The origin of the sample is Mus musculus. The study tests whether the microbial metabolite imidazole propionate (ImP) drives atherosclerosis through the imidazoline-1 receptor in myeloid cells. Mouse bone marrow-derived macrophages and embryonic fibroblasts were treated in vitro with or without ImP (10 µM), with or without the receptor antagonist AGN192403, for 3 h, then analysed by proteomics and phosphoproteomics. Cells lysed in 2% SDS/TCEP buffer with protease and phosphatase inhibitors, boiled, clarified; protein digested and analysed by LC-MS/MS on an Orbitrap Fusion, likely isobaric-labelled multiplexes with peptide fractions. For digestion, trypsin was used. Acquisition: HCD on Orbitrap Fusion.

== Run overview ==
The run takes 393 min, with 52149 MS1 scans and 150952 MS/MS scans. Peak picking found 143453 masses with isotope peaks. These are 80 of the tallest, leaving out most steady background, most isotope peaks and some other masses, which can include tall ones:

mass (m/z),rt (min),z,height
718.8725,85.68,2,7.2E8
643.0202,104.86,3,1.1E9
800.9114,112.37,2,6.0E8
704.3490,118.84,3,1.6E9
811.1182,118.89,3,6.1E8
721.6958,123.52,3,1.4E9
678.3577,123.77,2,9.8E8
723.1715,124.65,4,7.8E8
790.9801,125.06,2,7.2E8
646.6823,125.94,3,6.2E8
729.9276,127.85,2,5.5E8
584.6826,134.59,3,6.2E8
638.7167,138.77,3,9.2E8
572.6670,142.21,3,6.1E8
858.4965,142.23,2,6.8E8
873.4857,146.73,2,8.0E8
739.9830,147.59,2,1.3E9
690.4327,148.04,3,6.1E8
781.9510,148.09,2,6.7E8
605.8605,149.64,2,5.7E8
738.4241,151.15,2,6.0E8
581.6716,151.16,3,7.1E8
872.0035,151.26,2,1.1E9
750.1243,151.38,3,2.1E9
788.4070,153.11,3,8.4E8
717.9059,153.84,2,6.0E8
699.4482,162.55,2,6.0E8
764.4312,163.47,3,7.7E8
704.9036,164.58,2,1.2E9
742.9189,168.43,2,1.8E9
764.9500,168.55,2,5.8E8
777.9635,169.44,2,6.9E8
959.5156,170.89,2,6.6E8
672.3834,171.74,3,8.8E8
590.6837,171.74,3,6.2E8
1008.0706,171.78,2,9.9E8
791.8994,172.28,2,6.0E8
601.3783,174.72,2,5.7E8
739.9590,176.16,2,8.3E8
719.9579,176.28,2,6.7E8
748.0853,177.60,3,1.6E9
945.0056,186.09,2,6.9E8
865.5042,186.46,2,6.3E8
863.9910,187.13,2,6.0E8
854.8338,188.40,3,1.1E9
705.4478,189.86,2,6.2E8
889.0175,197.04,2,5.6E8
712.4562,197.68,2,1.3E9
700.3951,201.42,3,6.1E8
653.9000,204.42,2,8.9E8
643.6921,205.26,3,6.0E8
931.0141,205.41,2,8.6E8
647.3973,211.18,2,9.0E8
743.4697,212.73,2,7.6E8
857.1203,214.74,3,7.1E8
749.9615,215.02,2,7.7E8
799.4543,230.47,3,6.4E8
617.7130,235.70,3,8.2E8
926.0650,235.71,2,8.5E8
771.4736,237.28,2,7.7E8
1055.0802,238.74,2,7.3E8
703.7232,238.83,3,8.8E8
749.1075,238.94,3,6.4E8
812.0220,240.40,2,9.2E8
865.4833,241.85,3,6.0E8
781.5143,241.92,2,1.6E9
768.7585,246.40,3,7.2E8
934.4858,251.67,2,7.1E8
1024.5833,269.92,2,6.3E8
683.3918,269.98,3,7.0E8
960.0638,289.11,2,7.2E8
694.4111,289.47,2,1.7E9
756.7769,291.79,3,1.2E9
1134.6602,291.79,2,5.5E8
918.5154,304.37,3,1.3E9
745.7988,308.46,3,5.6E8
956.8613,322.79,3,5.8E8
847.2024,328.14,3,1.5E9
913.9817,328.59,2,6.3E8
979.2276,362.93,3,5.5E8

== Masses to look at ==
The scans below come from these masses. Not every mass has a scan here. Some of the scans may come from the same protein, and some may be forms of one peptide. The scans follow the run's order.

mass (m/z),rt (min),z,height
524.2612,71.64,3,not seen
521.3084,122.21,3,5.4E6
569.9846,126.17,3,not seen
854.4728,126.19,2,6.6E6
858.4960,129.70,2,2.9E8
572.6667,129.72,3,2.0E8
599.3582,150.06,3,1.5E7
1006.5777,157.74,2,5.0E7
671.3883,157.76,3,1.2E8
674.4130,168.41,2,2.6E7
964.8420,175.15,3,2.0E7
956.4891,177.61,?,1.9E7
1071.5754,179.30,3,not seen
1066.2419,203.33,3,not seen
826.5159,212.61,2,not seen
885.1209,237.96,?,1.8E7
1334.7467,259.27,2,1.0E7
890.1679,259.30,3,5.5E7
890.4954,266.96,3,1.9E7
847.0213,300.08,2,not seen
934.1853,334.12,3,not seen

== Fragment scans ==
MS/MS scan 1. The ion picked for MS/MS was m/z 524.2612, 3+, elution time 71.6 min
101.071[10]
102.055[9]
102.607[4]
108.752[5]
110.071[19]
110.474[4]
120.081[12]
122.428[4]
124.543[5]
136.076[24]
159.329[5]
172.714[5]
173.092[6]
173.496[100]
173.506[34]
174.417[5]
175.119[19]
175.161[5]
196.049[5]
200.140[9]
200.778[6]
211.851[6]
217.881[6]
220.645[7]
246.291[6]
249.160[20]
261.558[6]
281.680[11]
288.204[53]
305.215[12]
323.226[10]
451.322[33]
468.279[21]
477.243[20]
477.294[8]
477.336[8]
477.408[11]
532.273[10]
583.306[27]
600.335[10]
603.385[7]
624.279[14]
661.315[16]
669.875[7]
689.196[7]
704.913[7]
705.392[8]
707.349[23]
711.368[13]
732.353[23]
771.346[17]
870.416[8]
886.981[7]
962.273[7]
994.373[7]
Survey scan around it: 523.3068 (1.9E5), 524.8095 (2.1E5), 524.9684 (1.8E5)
Fragment matches: 101.071 immonium Q, 102.055 immonium E, 136.076 immonium Y, 175.119 y1, 288.204 y2, 305.215 intact tag, 468.279 b1, 532.273 y4, 583.306 b2, 661.315 y5, 711.368 b3, 732.353 y6
Peptide candidates: {"[+304.2071]-YDQQAEEDLR": 0.99}

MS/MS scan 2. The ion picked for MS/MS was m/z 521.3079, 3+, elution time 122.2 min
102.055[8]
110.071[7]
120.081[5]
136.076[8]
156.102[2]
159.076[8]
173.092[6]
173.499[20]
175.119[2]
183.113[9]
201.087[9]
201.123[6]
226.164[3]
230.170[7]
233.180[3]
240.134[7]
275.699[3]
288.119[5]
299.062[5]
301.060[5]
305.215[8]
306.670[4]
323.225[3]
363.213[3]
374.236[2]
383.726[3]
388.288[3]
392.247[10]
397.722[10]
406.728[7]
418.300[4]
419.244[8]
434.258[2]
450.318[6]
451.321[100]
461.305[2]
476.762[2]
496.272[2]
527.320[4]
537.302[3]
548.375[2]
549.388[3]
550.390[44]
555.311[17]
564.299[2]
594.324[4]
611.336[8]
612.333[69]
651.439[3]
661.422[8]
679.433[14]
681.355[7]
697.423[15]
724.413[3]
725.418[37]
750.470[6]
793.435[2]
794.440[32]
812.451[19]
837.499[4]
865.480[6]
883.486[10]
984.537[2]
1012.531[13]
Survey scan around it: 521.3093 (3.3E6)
Fragment matches: 102.055 immonium E, 136.076 immonium Y, 159.076 internal-SA, 173.092 internal-AE-CO, 183.113 internal-LS-H2O, 201.087 internal-AE, 201.123 internal-LS, 226.164 y1^2, 275.699 y2^2, 288.119 internal-SAE, 305.215 intact tag, 392.247 b1, 451.321 y1, 527.320 a2, 537.302 b2-H2O, 550.390 y2, 555.311 b2, 594.324 b3-H2O, 612.333 b3, 661.422 y3-H2O, 679.433 y3, 697.423 a4, 725.418 b4, 750.470 y4, 794.440 b5-H2O, 812.451 b5, 837.499 y5, 865.480 b6-H2O, 883.486 b6, 984.537 a7, 1012.531 b7
Peptide candidates: {"[+304.2071]-SYGLSAEVK[+304.2071]": 0.99}

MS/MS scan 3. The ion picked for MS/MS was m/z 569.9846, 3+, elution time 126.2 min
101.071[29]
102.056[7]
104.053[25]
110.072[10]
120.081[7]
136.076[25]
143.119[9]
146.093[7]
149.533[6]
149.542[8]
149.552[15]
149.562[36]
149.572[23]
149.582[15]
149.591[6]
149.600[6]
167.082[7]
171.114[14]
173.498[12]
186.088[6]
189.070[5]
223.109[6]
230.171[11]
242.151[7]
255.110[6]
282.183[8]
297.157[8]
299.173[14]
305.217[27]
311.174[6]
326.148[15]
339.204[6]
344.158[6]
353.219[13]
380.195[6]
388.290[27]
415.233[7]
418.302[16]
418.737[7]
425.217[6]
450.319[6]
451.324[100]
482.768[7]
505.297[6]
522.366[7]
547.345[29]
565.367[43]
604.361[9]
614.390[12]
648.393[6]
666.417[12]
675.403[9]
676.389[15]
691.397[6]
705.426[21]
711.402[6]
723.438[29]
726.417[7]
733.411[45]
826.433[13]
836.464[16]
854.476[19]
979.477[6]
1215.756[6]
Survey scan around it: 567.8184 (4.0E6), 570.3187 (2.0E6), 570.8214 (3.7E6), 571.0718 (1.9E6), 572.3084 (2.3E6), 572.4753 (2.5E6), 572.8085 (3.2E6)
Fragment matches: 101.071 a2, 104.053 immonium M, 299.173 internal-GLQ, 305.217 intact tag, 326.148 b4-H2O, 344.158 b4, 353.219 y4-H2O^2, 418.737 y5-H2O^2, 425.217 b5-H2O, 451.324 y1, 482.768 y6-H2O^2, 565.367 y2, 666.417 y3, 705.426 y4-H2O, 723.438 y4, 726.417 b8, 836.464 b9-H2O, 854.476 b9
Peptide candidates: {"AGQSVIGLQMGTNK[+304.2071]": 0.99}

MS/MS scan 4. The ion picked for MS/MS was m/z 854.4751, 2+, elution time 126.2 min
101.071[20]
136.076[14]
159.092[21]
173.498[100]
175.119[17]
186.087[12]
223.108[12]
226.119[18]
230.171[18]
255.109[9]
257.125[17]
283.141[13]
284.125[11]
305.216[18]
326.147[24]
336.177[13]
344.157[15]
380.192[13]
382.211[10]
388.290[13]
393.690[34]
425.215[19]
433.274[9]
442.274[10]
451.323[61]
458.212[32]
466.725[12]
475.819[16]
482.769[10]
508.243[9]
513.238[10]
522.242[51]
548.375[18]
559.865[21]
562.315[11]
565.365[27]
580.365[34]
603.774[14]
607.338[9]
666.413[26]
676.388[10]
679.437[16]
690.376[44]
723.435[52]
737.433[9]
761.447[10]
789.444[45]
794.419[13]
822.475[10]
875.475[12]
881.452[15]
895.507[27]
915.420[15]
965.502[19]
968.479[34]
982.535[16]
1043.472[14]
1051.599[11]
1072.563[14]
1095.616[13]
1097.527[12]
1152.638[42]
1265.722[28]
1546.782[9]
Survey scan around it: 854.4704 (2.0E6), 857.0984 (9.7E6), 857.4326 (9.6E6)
The same neutral mass as scan 3, at another charge and at about the same time. The peaks in common include that scan's b4, y1, y2, y3 and y4.
Fragment matches: 101.071 a2, 257.125 b3, 305.216 intact tag, 326.147 b4-H2O, 344.157 b4, 425.215 b5-H2O, 451.323 y1, 565.365 y2, 666.413 y3, 723.435 y4, 965.502 y6-NH3, 982.535 y6, 1095.616 y7, 1152.638 y8, 1265.722 y9
Peptide candidates: {"AGQSVIGLQMGTNK[+304.2071]": 0.99}

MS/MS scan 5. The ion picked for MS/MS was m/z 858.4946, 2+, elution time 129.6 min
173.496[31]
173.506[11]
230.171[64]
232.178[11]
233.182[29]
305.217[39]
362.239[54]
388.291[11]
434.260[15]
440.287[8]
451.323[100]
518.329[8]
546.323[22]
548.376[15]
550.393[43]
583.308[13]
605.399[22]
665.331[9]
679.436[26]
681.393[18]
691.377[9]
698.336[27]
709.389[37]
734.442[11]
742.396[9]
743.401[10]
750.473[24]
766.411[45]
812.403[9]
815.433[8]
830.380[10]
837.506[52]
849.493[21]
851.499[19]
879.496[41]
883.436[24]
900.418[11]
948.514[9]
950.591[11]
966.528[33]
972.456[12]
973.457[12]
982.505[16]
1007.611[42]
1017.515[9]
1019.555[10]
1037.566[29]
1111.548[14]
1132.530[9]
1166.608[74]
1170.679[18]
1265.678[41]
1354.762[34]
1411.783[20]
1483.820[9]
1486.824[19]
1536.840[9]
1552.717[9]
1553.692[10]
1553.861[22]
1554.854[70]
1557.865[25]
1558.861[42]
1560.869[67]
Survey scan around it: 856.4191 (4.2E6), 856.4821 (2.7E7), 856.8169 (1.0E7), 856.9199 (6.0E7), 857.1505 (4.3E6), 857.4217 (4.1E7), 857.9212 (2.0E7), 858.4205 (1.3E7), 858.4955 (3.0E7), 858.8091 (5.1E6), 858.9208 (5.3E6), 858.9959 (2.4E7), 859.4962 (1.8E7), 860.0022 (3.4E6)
Compared with scan 2, this peptide measures about 154.07 Da heavier. Recurring here: scan 2's y1, y2, y3, y4 and y5. Moved by the same mass: scan 2's b1 to 546.323 (b3 here), b2 to 709.389 (b4 here), b3 to 766.411 (b5 here), b4 to 879.496 (b6 here), b5 to 966.528 (b7 here).
Fragment matches: 305.217 intact tag, 362.239 b1, 451.323 y1, 518.329 a3, 546.323 b3, 550.393 y2, 679.436 y3, 681.393 a4, 691.377 b4-H2O, 709.389 b4, 750.473 y4, 766.411 b5, 837.506 y5, 849.493 prec-H2O^2, 851.499 a6, 879.496 b6, 948.514 b7-H2O, 950.591 y6, 966.528 b7, 1007.611 y7, 1019.555 b8-H2O, 1037.566 b8, 1166.608 b9, 1170.679 y8, 1265.678 b10, 1354.762 y10
Peptide candidates: {"[+304.2071]-GPSYGLSAEVK[+304.2071]": 0.99}
Probable co-eluting peptide: [+304.2071]-EAC[+57.0215]FAVEGPK[+304.2071]/2 at m/z 858.47, with 548.376 y2, 605.399 y3, 665.331 b3, 734.442 y4, 812.403 b4, 883.436 b5, 982.505 b6, 1111.548 b7

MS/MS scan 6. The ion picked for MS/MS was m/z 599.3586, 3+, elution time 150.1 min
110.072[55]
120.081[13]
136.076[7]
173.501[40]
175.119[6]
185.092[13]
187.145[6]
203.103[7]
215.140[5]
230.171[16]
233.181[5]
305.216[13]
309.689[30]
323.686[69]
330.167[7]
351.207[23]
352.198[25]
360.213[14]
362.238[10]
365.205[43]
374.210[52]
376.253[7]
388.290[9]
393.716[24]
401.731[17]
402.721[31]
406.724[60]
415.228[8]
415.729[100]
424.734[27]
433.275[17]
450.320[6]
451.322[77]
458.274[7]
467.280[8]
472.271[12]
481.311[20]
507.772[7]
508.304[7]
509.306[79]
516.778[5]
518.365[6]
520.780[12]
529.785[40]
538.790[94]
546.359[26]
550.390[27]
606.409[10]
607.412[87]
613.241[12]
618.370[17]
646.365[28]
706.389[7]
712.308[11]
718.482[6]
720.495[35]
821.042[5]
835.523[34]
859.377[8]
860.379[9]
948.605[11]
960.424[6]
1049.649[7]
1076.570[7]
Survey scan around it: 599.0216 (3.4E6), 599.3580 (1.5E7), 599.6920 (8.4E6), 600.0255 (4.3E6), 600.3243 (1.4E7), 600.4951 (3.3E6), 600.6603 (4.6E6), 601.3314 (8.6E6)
Fragment matches: 110.072 immonium H, 120.081 immonium F, 185.092 internal-TT-H2O, 187.145 internal-TI-CO, 203.103 internal-TT, 215.140 internal-TI, 305.216 intact tag, 323.686 b3^2, 330.167 internal-TID, 362.238 b1, 365.205 b4-H2O^2, 374.210 b4^2, 415.729 b5-H2O^2, 424.734 b5^2, 451.322 y1, 472.271 b6-H2O^2, 481.311 a2, 509.306 b2, 529.785 b7-H2O^2, 538.790 b7^2, 550.390 y2, 607.412 y3, 618.370 a3, 646.365 b3, 720.495 y4, 835.523 y5, 948.605 y6, 1049.649 y7, 1076.570 b7
Peptide candidates: {"[+304.2071]-GFHTTIDIGVK[+304.2071]": 0.99}

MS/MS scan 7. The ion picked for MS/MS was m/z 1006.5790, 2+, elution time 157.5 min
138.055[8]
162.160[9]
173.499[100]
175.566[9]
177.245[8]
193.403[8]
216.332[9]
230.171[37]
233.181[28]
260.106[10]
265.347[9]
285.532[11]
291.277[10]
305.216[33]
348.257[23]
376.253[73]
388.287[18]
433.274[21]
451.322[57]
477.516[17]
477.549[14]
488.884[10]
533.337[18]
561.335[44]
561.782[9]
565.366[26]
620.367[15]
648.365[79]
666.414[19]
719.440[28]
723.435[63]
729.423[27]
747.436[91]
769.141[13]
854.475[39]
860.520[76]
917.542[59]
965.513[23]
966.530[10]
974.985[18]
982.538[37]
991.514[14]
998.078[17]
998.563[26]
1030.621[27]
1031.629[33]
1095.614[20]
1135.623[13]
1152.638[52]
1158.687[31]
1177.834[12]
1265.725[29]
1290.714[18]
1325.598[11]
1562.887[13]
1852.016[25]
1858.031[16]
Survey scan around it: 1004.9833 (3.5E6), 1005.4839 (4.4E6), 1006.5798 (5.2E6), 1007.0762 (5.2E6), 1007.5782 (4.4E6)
Against scan 4, the neutral mass is about 304.21 Da heavier. Shared peaks include scan 4's y1, y2, y3, y4, y6, y7, y8 and y9. Shifted by that mass: scan 4's b3 to 561.335, b4 to 648.365.
Fragment matches: 260.106 internal-QM, 305.216 intact tag, 348.257 a1, 376.253 b1, 433.274 b2, 451.322 y1, 533.337 a3, 561.335 b3, 565.366 y2, 620.367 a4, 648.365 b4, 666.414 y3, 719.440 a5, 723.435 y4, 729.423 b5-H2O, 747.436 b5, 854.475 y5, 860.520 b6, 917.542 b7, 965.513 y6-NH3, 982.538 y6, 1030.621 b8, 1031.629 b8+i, 1095.614 y7, 1135.623 y8-NH3, 1152.638 y8, 1158.687 b9, 1265.725 y9
Peptide candidates: {"[+304.2071]-AGQSVIGLQMGTNK[+304.2071]": 0.99}

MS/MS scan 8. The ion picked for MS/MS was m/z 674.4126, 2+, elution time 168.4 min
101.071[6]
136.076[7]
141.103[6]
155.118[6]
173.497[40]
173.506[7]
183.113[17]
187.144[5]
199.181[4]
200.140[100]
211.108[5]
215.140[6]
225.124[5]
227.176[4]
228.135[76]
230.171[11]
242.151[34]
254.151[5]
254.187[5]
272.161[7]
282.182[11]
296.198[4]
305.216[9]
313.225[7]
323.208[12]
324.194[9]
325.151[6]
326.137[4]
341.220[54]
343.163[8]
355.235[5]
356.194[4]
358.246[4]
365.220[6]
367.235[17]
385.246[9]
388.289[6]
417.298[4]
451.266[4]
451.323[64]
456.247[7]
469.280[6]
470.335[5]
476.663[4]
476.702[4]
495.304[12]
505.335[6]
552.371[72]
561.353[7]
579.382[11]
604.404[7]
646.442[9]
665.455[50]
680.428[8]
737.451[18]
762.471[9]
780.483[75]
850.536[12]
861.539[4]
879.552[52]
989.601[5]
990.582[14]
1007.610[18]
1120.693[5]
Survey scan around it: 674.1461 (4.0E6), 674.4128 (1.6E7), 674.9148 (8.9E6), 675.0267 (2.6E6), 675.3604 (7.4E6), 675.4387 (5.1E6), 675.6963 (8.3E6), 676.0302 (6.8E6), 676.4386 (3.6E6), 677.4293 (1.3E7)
Fragment matches: 101.071 immonium Q, 187.144 internal-LT-CO, 199.181 internal-LL-CO, 200.140 a2, 211.108 b2-NH3, 215.140 internal-LT, 227.176 internal-LL, 228.135 b2, 242.151 internal-LQ, 305.216 intact tag, 313.225 a3, 323.208 b3-H2O, 324.194 b3-NH3, 341.220 b3, 343.163 internal-QVD, 355.235 internal-LLQ, 451.266 b4-H2O, 451.323 y1, 456.247 internal-LQVD, 469.280 b4, 495.304 y6-H2O^2, 552.371 y2, 665.455 y3, 762.471 y4-H2O, 780.483 y4, 861.539 y5-H2O, 879.552 y5, 989.601 y6-H2O, 990.582 y6-NH3, 1007.610 y6, 1120.693 y7
Peptide candidates: {"NLLQVDLTK[+304.2071]": 0.99}

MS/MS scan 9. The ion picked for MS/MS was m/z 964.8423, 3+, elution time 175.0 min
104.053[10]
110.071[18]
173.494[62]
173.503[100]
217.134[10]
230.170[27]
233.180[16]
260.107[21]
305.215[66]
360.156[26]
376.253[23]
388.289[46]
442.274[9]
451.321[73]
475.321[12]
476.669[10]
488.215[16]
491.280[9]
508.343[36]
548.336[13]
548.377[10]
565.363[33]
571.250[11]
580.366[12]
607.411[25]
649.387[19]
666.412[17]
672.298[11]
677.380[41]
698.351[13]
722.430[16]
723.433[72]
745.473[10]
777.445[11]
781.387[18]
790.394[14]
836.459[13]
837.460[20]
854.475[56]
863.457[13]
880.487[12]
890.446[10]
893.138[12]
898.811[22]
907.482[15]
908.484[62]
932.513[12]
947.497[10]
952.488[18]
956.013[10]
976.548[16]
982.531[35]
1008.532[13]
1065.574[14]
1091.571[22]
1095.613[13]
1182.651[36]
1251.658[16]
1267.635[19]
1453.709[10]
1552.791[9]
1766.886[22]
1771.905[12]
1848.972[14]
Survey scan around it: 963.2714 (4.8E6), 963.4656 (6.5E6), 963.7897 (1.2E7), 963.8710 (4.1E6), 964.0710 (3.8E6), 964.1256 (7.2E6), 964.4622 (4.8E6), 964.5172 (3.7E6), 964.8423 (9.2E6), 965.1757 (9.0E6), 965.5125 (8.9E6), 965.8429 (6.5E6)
Fragment matches: 104.053 immonium M, 260.107 b2, 305.215 intact tag, 360.156 internal-PFD, 451.321 y1, 488.215 internal-PFDQ, 548.336 y2-NH3, 565.363 y2, 649.387 y3-NH3, 666.412 y3, 698.351 b9^2, 723.433 y4, 777.445 internal-QTDK[+304.2071], 790.394 b11-H2O^2, 836.459 y5-H2O, 854.475 y5, 880.487 a5, 890.446 b13-H2O^2, 908.484 b5, 982.531 y6, 1095.613 y7, 1182.651 y8, 1267.635 b8
Peptide candidates: {"MQTDK[+304.2071]PFDQTTISLQMGTNK[+304.2071]": 0.99}

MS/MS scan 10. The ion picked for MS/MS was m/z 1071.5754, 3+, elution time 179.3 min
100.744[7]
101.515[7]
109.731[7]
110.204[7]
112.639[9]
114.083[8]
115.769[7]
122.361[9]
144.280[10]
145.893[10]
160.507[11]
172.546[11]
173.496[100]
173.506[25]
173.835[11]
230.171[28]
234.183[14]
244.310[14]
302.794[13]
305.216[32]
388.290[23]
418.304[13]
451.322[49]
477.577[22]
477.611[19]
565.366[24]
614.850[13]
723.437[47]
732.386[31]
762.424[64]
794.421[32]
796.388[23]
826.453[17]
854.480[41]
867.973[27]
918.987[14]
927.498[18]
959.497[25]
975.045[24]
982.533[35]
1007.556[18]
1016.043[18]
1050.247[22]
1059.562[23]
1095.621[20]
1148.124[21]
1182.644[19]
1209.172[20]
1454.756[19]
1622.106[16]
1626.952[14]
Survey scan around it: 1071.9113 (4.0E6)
Against scan 9, the neutral mass is about 320.20 Da heavier. The peaks in common include that scan's y1, y2, y4, y5, y6, y7 and y8.
Fragment matches: 305.216 intact tag, 451.322 y1, 565.366 y2, 614.850 b5^2, 723.437 y4, 732.386 b4-CH4SO, 794.421 b8^2, 796.388 b4, 854.480 y5, 959.497 b11^2, 982.533 y6, 1016.043 b12^2, 1050.247 prec-CH4SO^3, 1059.562 b13^2, 1095.621 y7, 1182.644 y8, 1209.172 y16^2
Peptide candidates: {"[+304.2071]-M[+15.9949]QTDK[+304.2071]PFDQTTISLQMGTNK[+304.2071]": 0.99}

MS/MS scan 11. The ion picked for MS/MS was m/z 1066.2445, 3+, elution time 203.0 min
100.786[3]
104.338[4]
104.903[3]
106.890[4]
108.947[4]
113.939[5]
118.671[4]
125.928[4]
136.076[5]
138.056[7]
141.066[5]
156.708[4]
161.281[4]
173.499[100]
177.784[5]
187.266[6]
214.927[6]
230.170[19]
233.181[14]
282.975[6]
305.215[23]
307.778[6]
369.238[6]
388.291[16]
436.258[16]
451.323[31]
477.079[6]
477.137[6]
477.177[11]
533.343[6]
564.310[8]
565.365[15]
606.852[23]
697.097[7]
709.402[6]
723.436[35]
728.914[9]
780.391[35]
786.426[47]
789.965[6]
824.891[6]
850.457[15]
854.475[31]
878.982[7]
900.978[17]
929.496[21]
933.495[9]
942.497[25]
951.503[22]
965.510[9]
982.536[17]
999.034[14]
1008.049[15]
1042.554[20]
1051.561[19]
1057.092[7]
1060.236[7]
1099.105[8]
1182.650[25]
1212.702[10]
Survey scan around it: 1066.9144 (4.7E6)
Compared with scan 9, the neutral mass is about 304.21 Da heavier. Recurring here: scan 9's y1, y2, y4, y5, y6 and y8. Shifted by that mass, divided by the ion's charge: scan 9's b2 to 564.310, b5 to 1212.702, b9^2 to 850.457.
Fragment matches: 305.215 intact tag, 436.258 b1, 451.323 y1, 564.310 b2, 565.365 y2, 606.852 b5^2, 723.436 y4, 728.914 b7^2, 780.391 b4, 786.426 b8^2, 850.457 b9^2, 854.475 y5, 900.978 b10^2, 942.497 b11-H2O^2, 951.503 b11^2, 965.510 y6-NH3, 982.536 y6, 999.034 b12-H2O^2, 1008.049 b12^2, 1042.554 b13-H2O^2, 1051.561 b13^2, 1060.236 prec-H2O^3, 1099.105 b14-H2O^2, 1182.650 y8, 1212.702 b5
Peptide candidates: {"[+304.2071]-MQTDK[+304.2071]PFDQTTISLQMGTNK[+304.2071]": 0.99}

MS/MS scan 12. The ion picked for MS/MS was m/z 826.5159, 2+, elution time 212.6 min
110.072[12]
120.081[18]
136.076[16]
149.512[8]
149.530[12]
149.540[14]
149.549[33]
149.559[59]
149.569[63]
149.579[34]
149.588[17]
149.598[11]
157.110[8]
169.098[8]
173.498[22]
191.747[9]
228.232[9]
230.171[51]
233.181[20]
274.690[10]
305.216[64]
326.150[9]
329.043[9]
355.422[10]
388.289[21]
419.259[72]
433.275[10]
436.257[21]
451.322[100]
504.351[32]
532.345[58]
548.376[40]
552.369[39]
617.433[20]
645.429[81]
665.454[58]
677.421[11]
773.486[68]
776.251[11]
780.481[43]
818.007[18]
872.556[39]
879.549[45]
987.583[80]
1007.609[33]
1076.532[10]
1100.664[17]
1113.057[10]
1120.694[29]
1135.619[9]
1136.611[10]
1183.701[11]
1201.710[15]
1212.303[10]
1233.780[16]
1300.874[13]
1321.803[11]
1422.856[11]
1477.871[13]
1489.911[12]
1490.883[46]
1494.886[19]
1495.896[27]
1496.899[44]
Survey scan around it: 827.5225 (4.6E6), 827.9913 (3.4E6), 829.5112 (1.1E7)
Against scan 8, the neutral mass is about 304.21 Da heavier. Shared peaks include scan 8's y1, y2, y3, y4, y5, y6 and y7. Shifted by that mass: scan 8's b2 to 532.345, b3 to 645.429, b4 to 773.486.
Fragment matches: 305.216 intact tag, 419.259 b1, 451.322 y1, 504.351 a2, 532.345 b2, 552.369 y2, 617.433 a3, 645.429 b3, 665.454 y3, 773.486 b4, 780.481 y4, 818.007 prec-NH3^2, 872.556 b5, 879.549 y5, 987.583 b6, 1007.609 y6, 1100.664 b7, 1120.694 y7, 1183.701 b8-H2O, 1201.710 b8, 1233.780 y8
Peptide candidates: {"[+304.2071]-NLLQVDLTK[+304.2071]": 0.99}

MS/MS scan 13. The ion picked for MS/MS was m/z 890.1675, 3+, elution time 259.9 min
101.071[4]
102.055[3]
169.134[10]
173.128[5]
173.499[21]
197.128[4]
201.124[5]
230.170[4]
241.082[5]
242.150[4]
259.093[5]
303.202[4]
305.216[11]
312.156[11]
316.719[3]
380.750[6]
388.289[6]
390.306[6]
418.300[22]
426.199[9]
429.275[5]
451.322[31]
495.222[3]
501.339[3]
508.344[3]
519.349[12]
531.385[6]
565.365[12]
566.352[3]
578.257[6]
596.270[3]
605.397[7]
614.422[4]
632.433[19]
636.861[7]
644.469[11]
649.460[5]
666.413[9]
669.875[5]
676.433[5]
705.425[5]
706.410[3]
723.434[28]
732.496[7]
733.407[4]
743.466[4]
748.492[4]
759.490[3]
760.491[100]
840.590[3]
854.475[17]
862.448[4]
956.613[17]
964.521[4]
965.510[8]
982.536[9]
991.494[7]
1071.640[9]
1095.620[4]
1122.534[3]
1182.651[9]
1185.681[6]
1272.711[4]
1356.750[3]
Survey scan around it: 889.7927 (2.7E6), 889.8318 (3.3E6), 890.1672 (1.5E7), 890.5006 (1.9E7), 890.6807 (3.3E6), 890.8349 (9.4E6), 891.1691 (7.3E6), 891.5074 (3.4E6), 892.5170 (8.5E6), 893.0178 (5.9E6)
Fragment matches: 101.071 immonium Q, 169.134 internal-PV-CO, 173.128 internal-IS-CO, 197.128 internal-PV, 201.124 internal-IS, 242.150 internal-LQ, 305.216 intact tag, 312.156 internal-PVD, 390.306 a1, 418.300 b1, 426.199 internal-PVDN, 451.322 y1, 501.339 b2-H2O, 519.349 b2, 565.365 y2, 614.422 b3-H2O, 632.433 b3, 666.413 y3, 705.425 y4-H2O, 706.410 y4-NH3, 723.434 y4, 732.496 a4, 733.407 y11-H2O^2, 743.466 b4-NH3, 760.491 b4, 854.475 y5, 956.613 b6, 964.521 y6-H2O, 965.510 y6-NH3, 982.536 y6, 1071.640 b7, 1095.620 y7, 1182.651 y8, 1185.681 b8, 1272.711 b9, 1356.750 b10-NH3
Peptide candidates: {"[+304.2071]-LTLQPVDNSTISLQMGTNK[+304.2071]": 0.99}

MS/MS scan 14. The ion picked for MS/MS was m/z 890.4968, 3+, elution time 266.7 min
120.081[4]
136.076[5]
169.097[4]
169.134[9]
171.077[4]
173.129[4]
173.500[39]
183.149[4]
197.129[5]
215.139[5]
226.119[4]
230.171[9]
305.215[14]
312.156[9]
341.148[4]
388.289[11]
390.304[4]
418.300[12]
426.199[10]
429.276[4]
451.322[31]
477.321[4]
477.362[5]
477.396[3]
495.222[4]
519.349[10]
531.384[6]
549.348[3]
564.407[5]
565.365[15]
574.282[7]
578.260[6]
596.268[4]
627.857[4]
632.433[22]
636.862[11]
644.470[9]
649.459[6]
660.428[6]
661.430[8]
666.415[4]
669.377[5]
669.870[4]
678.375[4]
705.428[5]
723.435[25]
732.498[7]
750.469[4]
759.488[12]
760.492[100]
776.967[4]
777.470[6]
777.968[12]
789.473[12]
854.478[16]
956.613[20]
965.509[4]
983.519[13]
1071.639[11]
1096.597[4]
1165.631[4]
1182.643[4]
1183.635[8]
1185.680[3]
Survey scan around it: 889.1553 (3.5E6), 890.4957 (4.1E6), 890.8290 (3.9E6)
Compared with scan 13, this peptide measures about 0.99 Da heavier. Recurring here: that scan's b6, b7, b8, y1, y2, y3, y4 and y5. Moved by the same mass: that scan's y6 to 983.519, y7 to 1096.597, y8 to 1183.635.
Fragment matches: 169.134 internal-PV-CO, 197.129 internal-PV, 215.139 internal-TL, 226.119 internal-QP, 305.215 intact tag, 312.156 internal-PVD, 390.304 a1, 418.300 b1, 426.199 internal-PVDN, 451.322 y1, 519.349 b2, 565.365 y2, 632.433 b3, 666.415 y3, 705.428 y4-H2O, 723.435 y4, 732.498 a4, 760.492 b4, 854.478 y5, 956.613 b6, 965.509 y6-H2O, 983.519 y6, 1071.639 b7, 1096.597 y7, 1165.631 y8-H2O, 1183.635 y8, 1185.680 b8
Peptide candidates: {"[+304.2071]-LTLQPVDNSTISLQ[+0.9840]MGTNK[+304.2071]": 0.99}

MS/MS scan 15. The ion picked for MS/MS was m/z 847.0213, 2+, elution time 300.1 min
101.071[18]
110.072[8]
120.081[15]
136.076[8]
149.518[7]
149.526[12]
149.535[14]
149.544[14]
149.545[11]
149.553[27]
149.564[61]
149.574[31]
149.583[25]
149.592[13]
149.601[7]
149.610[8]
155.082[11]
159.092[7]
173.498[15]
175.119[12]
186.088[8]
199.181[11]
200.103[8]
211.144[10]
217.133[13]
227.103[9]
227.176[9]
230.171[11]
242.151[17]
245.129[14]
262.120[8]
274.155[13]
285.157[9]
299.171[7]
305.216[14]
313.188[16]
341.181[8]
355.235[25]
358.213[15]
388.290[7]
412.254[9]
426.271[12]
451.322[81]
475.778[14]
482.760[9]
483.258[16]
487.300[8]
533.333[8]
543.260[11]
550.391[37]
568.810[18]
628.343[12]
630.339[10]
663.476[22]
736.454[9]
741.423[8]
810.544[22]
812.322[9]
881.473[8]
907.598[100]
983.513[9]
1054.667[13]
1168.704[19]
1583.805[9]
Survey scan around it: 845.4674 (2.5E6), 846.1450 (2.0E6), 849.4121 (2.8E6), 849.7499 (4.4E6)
Fragment matches: 101.071 immonium Q, 120.081 immonium F, 199.181 a2, 227.176 b2, 285.157 internal-AVN, 299.171 internal-QAV, 305.216 intact tag, 313.188 internal-LQA, 355.235 b3, 358.213 internal-PFL, 426.271 b4, 451.322 y1, 550.391 y2, 663.476 y3, 810.544 y4, 907.598 y5, 1054.667 y6, 1168.704 y7
Peptide candidates: {"ILQAVNFPFLVK[+304.2071]": 0.99}

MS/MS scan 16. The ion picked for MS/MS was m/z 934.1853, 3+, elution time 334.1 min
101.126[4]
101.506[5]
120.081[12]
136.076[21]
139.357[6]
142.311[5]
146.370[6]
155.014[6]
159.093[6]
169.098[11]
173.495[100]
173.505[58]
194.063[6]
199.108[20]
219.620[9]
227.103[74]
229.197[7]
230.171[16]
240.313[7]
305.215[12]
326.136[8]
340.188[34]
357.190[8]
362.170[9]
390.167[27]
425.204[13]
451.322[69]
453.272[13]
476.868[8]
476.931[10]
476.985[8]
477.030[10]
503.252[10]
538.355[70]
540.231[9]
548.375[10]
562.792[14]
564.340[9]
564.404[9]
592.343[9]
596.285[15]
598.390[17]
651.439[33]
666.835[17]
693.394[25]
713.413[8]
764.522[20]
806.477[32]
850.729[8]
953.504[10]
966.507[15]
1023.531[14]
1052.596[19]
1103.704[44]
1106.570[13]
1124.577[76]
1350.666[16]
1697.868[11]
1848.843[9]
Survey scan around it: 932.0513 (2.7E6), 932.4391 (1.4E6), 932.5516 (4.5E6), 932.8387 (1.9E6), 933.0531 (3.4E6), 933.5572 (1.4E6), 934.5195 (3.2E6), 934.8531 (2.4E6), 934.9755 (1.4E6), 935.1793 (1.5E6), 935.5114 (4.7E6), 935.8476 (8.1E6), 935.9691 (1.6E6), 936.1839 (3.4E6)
Fragment matches: 136.076 immonium Y, 159.093 immonium W, 169.098 internal-AP, 199.108 internal-TP, 227.103 internal-PE, 305.215 intact tag, 340.188 internal-PEI, 390.167 internal-PEY, 451.322 y1, 453.272 internal-PEII, 503.252 internal-PEYL, 538.355 y2, 592.343 b2, 651.439 y3, 693.394 b3, 764.522 y4, 806.477 b4, 966.507 b5, 1023.531 b6, 1103.704 y7, 1106.570 b7-H2O, 1124.577 b7, 1350.666 b9, 1697.868 b12
Peptide candidates: {"[+304.2071]-TWTLC[+57.0215]GTPEYLAPEIILSK[+304.2071]": 0.99}

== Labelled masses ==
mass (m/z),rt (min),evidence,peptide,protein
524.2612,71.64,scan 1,[+304.2071]-YDQQAEEDLR,Cnn3
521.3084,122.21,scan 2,[+304.2071]-SYGLSAEVK[+304.2071],Cnn3 (or a close relative)
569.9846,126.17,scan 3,AGQSVIGLQMGTNK[+304.2071],Cnn3
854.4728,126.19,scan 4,AGQSVIGLQMGTNK[+304.2071],Cnn3
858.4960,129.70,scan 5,[+304.2071]-GPSYGLSAEVK[+304.2071],Cnn3 (or a close relative)
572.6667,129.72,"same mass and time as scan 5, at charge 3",[+304.2071]-GPSYGLSAEVK[+304.2071],Cnn3 (or a close relative)
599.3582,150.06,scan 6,[+304.2071]-GFHTTIDIGVK[+304.2071],Cnn3
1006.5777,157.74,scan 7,[+304.2071]-AGQSVIGLQMGTNK[+304.2071],Cnn3
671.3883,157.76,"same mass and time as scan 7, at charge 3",[+304.2071]-AGQSVIGLQMGTNK[+304.2071],Cnn3
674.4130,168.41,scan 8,NLLQVDLTK[+304.2071],Prkaca (or a close relative)
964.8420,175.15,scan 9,MQTDK[+304.2071]PFDQTTISLQMGTNK[+304.2071],Cnn3
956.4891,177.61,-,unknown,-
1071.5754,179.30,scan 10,[+304.2071]-M[+15.9949]QTDK[+304.2071]PFDQTTISLQMGTNK[+304.2071],Cnn3
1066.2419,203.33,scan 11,[+304.2071]-MQTDK[+304.2071]PFDQTTISLQMGTNK[+304.2071],Cnn3
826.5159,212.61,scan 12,[+304.2071]-NLLQVDLTK[+304.2071],Prkaca (or a close relative)
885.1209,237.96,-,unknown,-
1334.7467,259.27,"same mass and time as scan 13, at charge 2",[+304.2071]-LTLQPVDNSTISLQMGTNK[+304.2071],Cnn3
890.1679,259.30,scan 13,[+304.2071]-LTLQPVDNSTISLQMGTNK[+304.2071],Cnn3
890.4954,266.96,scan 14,[+304.2071]-LTLQPVDNSTISLQ[+0.9840]MGTNK[+304.2071],Cnn3
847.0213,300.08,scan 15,ILQAVNFPFLVK[+304.2071],Prkaca
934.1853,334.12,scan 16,[+304.2071]-TWTLC[+57.0215]GTPEYLAPEIILSK[+304.2071],Prkaca (or a close relative)

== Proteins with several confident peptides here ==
- Scans 1, 2, 3, 4, 5, 6, 7, 9, 10, 11, 13 and 14: 7 peptides of Calponin-3 (Cnn3, Q9DAW9). These scans cover residues 7-17, 24-33, 133-143, 159-172, 193-212 and 233-251 of its 330 residues. 2 of the peptides could also come from a close relative.
- Scans 8, 12, 15 and 16: 3 peptides of cAMP-dependent protein kinase catalytic subunit alpha (Prkaca, P05132). These scans cover residues 95-106, 196-214 and 272-280 of its 351 residues. 2 of the peptides could also come from a close relative.